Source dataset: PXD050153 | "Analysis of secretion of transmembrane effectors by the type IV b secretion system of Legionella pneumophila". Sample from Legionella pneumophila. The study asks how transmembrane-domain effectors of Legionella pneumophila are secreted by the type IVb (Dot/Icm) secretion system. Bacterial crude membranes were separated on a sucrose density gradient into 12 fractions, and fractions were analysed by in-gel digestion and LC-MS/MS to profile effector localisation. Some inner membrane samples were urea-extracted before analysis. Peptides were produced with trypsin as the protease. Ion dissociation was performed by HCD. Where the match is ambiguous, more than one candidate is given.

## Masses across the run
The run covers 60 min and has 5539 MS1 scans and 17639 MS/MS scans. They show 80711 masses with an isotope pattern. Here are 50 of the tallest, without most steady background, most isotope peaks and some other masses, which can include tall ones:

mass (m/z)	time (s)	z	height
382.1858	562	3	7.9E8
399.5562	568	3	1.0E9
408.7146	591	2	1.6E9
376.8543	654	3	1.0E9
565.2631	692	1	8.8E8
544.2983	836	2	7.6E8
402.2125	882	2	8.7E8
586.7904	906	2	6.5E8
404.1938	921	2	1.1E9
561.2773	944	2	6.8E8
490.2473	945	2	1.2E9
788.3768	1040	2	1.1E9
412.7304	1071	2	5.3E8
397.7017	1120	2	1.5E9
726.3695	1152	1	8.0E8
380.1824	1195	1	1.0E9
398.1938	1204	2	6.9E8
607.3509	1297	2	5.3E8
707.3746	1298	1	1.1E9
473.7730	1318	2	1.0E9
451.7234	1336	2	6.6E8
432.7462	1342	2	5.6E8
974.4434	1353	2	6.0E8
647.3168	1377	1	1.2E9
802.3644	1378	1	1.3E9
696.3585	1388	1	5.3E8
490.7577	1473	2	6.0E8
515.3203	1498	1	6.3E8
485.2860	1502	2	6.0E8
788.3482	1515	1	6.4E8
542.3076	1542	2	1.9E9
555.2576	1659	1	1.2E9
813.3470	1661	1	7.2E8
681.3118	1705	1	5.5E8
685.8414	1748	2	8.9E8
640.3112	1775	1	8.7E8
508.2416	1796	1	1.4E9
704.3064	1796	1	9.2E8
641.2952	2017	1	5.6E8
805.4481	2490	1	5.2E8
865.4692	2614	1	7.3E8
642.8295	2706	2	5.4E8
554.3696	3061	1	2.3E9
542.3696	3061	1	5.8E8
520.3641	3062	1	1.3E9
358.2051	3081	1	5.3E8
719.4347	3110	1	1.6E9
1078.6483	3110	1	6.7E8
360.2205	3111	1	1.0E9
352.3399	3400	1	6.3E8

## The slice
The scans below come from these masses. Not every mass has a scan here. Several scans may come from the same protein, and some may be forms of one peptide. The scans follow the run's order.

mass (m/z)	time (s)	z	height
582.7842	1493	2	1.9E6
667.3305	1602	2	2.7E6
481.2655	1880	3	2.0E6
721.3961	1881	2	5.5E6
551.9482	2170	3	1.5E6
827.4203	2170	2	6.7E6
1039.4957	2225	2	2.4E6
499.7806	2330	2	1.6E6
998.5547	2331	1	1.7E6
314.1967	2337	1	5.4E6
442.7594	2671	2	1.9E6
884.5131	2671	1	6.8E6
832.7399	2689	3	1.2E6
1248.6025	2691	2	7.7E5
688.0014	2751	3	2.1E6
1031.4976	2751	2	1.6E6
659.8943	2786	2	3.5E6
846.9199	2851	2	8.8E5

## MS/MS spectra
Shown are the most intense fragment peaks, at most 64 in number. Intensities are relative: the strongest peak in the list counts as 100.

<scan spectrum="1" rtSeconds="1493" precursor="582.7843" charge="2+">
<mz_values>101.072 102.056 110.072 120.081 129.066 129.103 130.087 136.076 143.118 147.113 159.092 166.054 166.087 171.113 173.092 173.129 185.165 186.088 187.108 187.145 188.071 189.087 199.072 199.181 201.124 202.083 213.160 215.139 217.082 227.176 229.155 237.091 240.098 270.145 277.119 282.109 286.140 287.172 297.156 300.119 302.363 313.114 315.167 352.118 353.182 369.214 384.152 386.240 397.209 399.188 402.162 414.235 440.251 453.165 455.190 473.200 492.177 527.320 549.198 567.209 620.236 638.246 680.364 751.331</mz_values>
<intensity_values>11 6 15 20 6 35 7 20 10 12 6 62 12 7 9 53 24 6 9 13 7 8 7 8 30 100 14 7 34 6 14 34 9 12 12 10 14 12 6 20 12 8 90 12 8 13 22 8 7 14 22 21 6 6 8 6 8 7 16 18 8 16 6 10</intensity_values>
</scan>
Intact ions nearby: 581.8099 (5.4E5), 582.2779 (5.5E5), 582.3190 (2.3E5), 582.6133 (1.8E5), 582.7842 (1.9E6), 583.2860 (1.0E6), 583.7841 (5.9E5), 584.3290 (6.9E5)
Peptide call: SNLVLAGGTDAM(+15.99)
Confidence: 99%
Interpreted peaks:
ion	m/z
y1	166.05
y2	237.09
y3	352.12
y4	453.17
y6	567.21
y7	638.25
y8	751.33
b2	202.08
b3	315.17
b4	414.24
b5	527.32
y1-CH4SO	102.06
y2-CH4SO	173.09
y5-H2O	492.18
y6-H2O	549.20
y7-H2O	620.24
b3-H2O	297.16
b4-NH3	397.21
a3	287.17
a4	386.24
internal AG-CO	101.07
internal AG	129.07
internal LV-CO	185.17
internal AGG	186.09
internal TD-CO	189.09
internal TD-H2O	199.07
internal LV	213.16
internal TD	217.08

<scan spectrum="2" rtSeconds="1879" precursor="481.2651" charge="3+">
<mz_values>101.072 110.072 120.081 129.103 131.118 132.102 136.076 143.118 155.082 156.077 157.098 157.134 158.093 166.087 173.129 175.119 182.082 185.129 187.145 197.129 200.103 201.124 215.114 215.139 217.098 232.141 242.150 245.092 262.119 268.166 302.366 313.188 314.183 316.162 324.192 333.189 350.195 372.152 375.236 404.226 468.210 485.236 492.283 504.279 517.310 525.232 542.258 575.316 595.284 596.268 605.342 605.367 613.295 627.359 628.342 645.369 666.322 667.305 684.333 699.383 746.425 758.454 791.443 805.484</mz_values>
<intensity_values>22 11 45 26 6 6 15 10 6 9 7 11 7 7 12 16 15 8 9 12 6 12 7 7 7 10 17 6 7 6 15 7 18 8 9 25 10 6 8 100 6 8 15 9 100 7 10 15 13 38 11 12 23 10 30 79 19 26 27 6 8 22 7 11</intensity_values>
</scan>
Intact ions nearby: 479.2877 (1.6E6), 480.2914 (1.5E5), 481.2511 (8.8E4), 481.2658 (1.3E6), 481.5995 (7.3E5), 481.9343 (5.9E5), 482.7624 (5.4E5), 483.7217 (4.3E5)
Peptide call: QALDNAAIQIATGR
Confidence: 99%
Interpreted peaks:
ion	m/z
y1	175.12
y2	232.14
y3	333.19
y4	404.23
y5	517.31
y6	645.37
y7	758.45
b2	200.10
b3	313.19
b5	542.26
b6	613.30
b7	684.33
y1-NH3	158.09
y2-NH3	215.11
y3-NH3	316.16
y6-H2O	627.36
y6-NH3	628.34
y6-H2O 2+	314.18
b5-NH3	525.23
b6-H2O	595.28
b6-NH3	596.27
b7-H2O	666.32
b7-NH3	667.31
a1	101.07
internal AL-CO	157.13
internal AL	185.13
internal IQ	242.15
internal DNAA	372.15

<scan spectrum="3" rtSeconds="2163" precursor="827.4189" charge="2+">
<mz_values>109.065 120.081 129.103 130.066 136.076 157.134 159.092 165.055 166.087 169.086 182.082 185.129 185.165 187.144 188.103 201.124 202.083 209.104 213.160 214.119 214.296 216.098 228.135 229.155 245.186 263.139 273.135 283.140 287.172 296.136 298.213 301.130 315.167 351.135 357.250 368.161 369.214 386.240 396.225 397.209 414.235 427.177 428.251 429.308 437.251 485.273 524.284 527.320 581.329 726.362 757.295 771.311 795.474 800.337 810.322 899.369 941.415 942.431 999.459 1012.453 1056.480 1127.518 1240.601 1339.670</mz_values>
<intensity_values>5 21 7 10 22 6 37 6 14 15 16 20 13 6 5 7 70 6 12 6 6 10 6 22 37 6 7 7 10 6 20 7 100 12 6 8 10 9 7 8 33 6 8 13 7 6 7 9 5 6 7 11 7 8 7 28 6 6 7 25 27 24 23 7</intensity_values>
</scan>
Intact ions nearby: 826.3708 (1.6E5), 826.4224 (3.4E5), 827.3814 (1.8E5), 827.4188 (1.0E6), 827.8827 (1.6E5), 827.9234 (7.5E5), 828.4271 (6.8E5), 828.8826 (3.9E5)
Compared with scan 1, this peptide measures about 489.27 Da heavier. The peaks in common include scan 1's b2, b3, b4 and b5. Shifted by that mass: scan 1's y2 to 726.36 (y7 here), y4 to 942.43 (y9 here), y6 to 1056.48 (y11 here), y7 to 1127.52 (y12 here), y8 to 1240.60 (y13 here).
Peptide call: SNLVLAGGTDAMSHAPL
Confidence: 99%
Interpreted peaks:
ion	m/z
y2	229.16
y4	437.25
y5	524.28
y7	726.36
y9	942.43
y10	999.46
y11	1056.48
y12	1127.52
y13	1240.60
y14	1339.67
b2	202.08
b3	315.17
b4	414.24
b5	527.32
b4-H2O	396.23
b4-NH3	397.21
b6-NH3	581.33
a3	287.17
a4	386.24
internal LA-CO	157.13
internal LA	185.13
internal LV-CO	185.17
internal HA	209.10
internal LV	213.16
internal GGT	216.10
internal NL	228.14
internal SHA	296.14
internal AMSH	427.18

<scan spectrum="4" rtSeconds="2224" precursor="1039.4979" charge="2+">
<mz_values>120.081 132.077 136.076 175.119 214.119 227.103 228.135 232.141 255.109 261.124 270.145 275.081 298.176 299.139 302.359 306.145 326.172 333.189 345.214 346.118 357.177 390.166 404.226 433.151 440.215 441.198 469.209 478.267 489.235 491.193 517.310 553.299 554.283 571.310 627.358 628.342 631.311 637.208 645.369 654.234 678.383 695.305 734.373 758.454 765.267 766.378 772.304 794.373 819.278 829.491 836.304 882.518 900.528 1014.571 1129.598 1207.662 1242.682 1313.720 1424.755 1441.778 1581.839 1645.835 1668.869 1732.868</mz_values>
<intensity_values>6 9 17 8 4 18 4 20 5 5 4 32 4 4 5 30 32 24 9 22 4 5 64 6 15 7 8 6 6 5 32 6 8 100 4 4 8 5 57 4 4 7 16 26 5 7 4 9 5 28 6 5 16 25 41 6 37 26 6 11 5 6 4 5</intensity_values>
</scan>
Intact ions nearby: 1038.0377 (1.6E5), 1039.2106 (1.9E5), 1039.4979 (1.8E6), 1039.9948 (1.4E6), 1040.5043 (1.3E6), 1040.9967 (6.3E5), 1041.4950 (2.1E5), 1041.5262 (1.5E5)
Relative to scan 2, the neutral mass is about 636.21 Da heavier. Recurring here: scan 2's y1, y2, y3, y4, y5, y6 and y7. Shifted by that mass: scan 2's b2 to 836.30 (b8 here).
Peptide call: NC(+57.02)ASGM(+15.99)QALDNAAIQIATGR
Confidence: 99%
Interpreted peaks:
ion	m/z
y1	175.12
y2	232.14
y3	333.19
y4	404.23
y5	517.31
y6	645.37
y7	758.45
y8	829.49
y9	900.53
y10	1014.57
y11	1129.60
y12	1242.68
y13	1313.72
y14	1441.78
y16	1645.84
y17	1732.87
b2	275.08
b3	346.12
b4	433.15
b6	637.21
b7	765.27
b8	836.30
y6-H2O	627.36
y6-NH3	628.34
y9-H2O	882.52
y14-NH3	1424.76
y16-CH4SO	1581.84
y17-CH4SO	1668.87
b8-CH4SO	772.30
b8-NH3	819.28

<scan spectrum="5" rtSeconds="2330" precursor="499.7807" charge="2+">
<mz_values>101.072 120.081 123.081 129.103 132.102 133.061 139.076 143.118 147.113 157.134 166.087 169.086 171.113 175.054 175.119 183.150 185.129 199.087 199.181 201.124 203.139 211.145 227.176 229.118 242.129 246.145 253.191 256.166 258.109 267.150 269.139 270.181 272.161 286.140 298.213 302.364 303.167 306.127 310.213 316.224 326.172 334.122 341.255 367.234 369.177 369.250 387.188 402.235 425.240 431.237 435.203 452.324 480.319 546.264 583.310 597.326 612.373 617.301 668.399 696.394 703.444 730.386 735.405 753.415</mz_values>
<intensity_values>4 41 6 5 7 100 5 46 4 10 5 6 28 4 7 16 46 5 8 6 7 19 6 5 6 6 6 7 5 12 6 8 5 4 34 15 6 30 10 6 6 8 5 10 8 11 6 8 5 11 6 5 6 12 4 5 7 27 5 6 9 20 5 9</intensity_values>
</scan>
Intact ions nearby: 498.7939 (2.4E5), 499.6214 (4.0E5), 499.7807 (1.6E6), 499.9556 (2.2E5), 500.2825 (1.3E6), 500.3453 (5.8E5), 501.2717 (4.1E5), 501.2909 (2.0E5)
Peptide call: GLTDPIVGLN
Confidence: 99%
Interpreted peaks:
ion	m/z
y1	133.06
y2	246.15
y3	303.17
y4	402.24
y6	612.37
b2	171.11
b3	272.16
b4	387.19
b6	597.33
b7	696.39
b8	753.42
y2-NH3	229.12
y3-NH3	286.14
b4-H2O	369.18
b8-H2O	735.41
a2	143.12
a7	668.40
internal IVG	270.18
internal PIV	310.21
internal DPI	326.17
internal PIVG	367.23
internal DPIV	425.24
internal PIVGL	480.32

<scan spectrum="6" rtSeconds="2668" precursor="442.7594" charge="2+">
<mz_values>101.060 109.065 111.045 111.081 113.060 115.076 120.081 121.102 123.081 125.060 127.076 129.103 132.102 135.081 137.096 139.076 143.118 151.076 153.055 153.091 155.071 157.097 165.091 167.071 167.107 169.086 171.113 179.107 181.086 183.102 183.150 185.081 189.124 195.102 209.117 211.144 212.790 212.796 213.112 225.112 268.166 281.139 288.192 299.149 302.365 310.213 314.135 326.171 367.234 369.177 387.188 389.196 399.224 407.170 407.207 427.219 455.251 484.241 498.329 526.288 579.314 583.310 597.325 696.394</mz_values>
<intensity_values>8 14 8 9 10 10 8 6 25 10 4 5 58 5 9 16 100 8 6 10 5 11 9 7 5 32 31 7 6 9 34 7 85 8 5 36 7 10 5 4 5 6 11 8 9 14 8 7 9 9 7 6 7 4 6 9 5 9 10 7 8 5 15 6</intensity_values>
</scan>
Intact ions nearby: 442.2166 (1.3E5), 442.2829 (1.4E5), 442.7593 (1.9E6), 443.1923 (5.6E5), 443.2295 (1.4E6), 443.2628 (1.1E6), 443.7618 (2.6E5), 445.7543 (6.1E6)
Compared with scan 5, the neutral mass is about 114.04 Da lighter. The peaks in common include scan 5's b2, b4, b6 and b7. Moved by the same mass: that scan's y2 to 132.10 (y1 here), y3 to 189.12 (y2 here), y4 to 288.19 (y3 here), y6 to 498.33 (y5 here).
Peptide call: GLTDPIVGL
Confidence: 99%
Interpreted peaks:
ion	m/z
y1	132.10
y2	189.12
y3	288.19
y5	498.33
b2	171.11
b4	387.19
b5	484.24
b6	597.33
b7	696.39
b4-H2O	369.18
b6-H2O	579.31
a2	143.12
internal VG-CO	129.10
internal VG	157.10
internal PI-CO	183.15
internal PI	211.14
internal PIV	310.21
internal TDP	314.14
internal DPI	326.17
internal PIVG	367.23
internal LTDP	427.22

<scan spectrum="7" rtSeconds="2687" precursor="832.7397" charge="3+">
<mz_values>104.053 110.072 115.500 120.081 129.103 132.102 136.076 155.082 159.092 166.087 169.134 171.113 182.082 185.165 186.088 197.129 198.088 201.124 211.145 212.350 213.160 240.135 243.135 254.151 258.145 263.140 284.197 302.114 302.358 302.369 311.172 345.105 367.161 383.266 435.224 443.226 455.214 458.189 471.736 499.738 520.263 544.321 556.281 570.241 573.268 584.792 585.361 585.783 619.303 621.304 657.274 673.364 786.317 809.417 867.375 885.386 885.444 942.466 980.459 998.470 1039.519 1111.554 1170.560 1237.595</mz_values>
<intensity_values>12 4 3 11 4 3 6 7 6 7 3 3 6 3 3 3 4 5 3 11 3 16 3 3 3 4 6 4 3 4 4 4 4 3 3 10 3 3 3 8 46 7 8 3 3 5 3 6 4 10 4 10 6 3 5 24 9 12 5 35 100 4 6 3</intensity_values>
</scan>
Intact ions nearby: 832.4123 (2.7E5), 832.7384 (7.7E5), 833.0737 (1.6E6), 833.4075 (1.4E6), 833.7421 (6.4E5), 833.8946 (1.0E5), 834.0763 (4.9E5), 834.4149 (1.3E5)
Peptide call: SPDELDEVIIGSAMPGPDEANIAR
Confidence: 99%
Interpreted peaks:
ion	m/z
y5	544.32
y6	673.36
y8	885.44
y8 2+	443.23
y9	942.47
y9 2+	471.74
y10	1039.52
y10 2+	520.26
y11	1170.56
y11 2+	585.78
y12 2+	621.30
b6	657.27
b7	786.32
b8	885.39
b9	998.47
b10	1111.55
b8-H2O	867.38
b9-H2O	980.46
b12-H2O	1237.60
internal PG	155.08
internal IG	171.11
internal VI-CO	185.17
internal AN	186.09
internal VI	213.16
internal IGS-H2O	240.14
internal EL	243.14
internal IGS	258.15
internal IIG	284.20
internal PGPD	367.16
internal VIIG	383.27
internal PDEL	455.21
internal PDELD	570.24
M immonium	104.05

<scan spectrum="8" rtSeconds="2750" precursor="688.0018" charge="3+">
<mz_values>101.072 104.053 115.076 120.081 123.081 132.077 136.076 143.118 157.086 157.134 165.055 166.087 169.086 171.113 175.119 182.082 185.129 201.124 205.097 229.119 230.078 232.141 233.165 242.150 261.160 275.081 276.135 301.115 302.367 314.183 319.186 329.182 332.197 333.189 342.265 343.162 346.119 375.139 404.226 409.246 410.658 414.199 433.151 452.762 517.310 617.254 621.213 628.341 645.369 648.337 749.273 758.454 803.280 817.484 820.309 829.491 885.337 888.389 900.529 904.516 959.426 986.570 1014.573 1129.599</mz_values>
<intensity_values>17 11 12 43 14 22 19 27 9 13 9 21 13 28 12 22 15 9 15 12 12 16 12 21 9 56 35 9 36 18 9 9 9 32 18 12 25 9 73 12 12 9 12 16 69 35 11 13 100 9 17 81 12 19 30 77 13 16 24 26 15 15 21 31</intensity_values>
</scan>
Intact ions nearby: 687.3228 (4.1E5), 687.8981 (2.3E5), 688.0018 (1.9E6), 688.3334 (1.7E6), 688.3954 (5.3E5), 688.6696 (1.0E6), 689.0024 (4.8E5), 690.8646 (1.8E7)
Against scan 4, the neutral mass is about 16.00 Da lighter. The peaks in common include that scan's y4, y5, y6, y7, y8, y9, y10 and y11. Moved by the same mass: that scan's b6 to 621.21, b7 to 749.27, b8 to 820.31.
Peptide call: NC(+57.02)ASGMQALDNAAIQIATGR
Confidence: 99%
Interpreted peaks:
ion	m/z
y1	175.12
y2	232.14
y3	333.19
y4	404.23
y5	517.31
y6	645.37
y7	758.45
y8	829.49
y9	900.53
y10	1014.57
y11	1129.60
b2	275.08
b3	346.12
b4	433.15
b6	621.21
b7	749.27
b8	820.31
y6-NH3	628.34
y6-H2O 2+	314.18
b8-NH3	803.28
internal AL-CO	157.13
internal AL	185.13
internal LD-CO	201.12
internal LD	229.12
internal DN	230.08
internal IQ	242.15
internal DNA	301.12
internal LDN	343.16
internal ALDN	414.20
Q immonium	101.07
M immonium	104.05

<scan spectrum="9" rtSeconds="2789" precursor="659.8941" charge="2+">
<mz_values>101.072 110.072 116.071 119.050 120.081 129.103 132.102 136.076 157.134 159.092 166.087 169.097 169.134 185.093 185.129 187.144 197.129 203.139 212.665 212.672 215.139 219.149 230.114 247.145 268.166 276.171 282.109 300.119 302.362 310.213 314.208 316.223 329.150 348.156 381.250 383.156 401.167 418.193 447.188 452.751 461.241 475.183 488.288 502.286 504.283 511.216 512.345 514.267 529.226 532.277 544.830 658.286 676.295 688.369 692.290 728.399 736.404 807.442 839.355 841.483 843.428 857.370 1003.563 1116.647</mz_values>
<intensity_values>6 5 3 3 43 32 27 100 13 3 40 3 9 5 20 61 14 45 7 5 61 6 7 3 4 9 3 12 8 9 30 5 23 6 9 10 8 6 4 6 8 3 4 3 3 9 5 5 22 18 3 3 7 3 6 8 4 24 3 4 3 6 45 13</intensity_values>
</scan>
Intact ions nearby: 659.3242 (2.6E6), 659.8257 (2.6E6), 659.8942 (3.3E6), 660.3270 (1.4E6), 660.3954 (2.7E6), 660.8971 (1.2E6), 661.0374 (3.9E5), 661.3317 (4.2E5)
Peptide call: FKPSYLAPVIAL
Confidence: 99%
Interpreted peaks:
ion	m/z
y1	132.10
y2	203.14
y3	316.22
y5	512.35
b2	276.17
b6	736.40
b7	807.44
b8 2+	452.75
b9	1003.56
b9 2+	502.29
b10	1116.65
y2-H2O	185.13
internal APV	268.17
internal PVI	310.21
internal PSY	348.16
internal LAPV	381.25
internal PSYL	461.24
internal PSYLA	532.28
F immonium	120.08
Y immonium	136.08

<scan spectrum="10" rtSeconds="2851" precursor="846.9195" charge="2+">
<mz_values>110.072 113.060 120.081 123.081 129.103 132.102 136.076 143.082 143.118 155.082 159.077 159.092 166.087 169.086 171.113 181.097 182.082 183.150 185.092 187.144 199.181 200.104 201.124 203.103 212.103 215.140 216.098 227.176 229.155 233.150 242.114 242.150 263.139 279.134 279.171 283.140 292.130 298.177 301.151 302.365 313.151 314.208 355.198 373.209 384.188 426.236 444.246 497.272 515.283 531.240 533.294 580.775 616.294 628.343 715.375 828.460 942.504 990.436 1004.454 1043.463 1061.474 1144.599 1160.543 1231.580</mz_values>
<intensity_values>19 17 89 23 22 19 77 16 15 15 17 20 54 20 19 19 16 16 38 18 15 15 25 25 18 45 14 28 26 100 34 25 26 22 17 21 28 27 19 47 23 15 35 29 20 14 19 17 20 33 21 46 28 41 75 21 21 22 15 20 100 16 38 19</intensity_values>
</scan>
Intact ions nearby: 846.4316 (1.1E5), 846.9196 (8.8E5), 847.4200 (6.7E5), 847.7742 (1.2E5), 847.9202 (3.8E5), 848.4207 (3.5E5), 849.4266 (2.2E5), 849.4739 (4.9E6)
Peptide call: GVGPFC(+57.02)GSDLAVAAGTTL
Confidence: 90%
Interpreted peaks:
ion	m/z
y1	132.10
y2	233.15
y6	533.29
b10	990.44
b11	1061.47
b12	1160.54
b13	1231.58
y2-H2O	215.14
y4-H2O	373.21
y5-H2O	444.25
y6-H2O	515.28
b11-H2O	1043.46
a2	129.10
internal AAG	200.10
internal AVA	242.15
internal AAGT	301.15
F immonium	120.08

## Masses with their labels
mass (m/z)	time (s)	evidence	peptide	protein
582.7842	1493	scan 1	SNLVLAGGTDAM(+15.99)	Thiolase (Q5ZV43)
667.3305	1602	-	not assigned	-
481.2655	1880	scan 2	QALDNAAIQIATGR	Thiolase (Q5ZV43)
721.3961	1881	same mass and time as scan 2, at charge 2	QALDNAAIQIATGR	Thiolase (Q5ZV43)
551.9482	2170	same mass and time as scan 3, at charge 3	SNLVLAGGTDAMSHAPL	Thiolase (Q5ZV43)
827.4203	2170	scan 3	SNLVLAGGTDAMSHAPL	Thiolase (Q5ZV43)
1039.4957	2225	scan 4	NC(+57.02)ASGM(+15.99)QALDNAAIQIATGR	Thiolase (Q5ZV43)
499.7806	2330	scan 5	GLTDPIVGLN	Thiolase (Q5ZV43)
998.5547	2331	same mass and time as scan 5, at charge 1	GLTDPIVGLN	Thiolase (Q5ZV43)
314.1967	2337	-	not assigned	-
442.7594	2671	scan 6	GLTDPIVGL	Thiolase (Q5ZV43)
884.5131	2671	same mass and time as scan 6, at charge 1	GLTDPIVGL	Thiolase (Q5ZV43)
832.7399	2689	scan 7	SPDELDEVIIGSAMPGPDEANIAR	Thiolase (Q5ZV43)
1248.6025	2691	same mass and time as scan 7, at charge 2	SPDELDEVIIGSAMPGPDEANIAR	Thiolase (Q5ZV43)
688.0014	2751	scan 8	NC(+57.02)ASGMQALDNAAIQIATGR	Thiolase (Q5ZV43)
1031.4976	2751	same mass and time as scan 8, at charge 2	NC(+57.02)ASGMQALDNAAIQIATGR	Thiolase (Q5ZV43)
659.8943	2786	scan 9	FKPSYLAPVIAL	Thiolase (Q5ZV43)
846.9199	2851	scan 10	GVGPFC(+57.02)GSDLAVAAGTTL	Thiolase (Q5ZV43)

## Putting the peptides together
- Scans 1, 2, 3, 4, 5, 6, 7, 8, 9 and 10: 9 peptides of Thiolase (lpg1597, Q5ZV43). These scans cover residues 27-44, 51-74, 94-130, 159-170 and 173-182 of its 439 residues.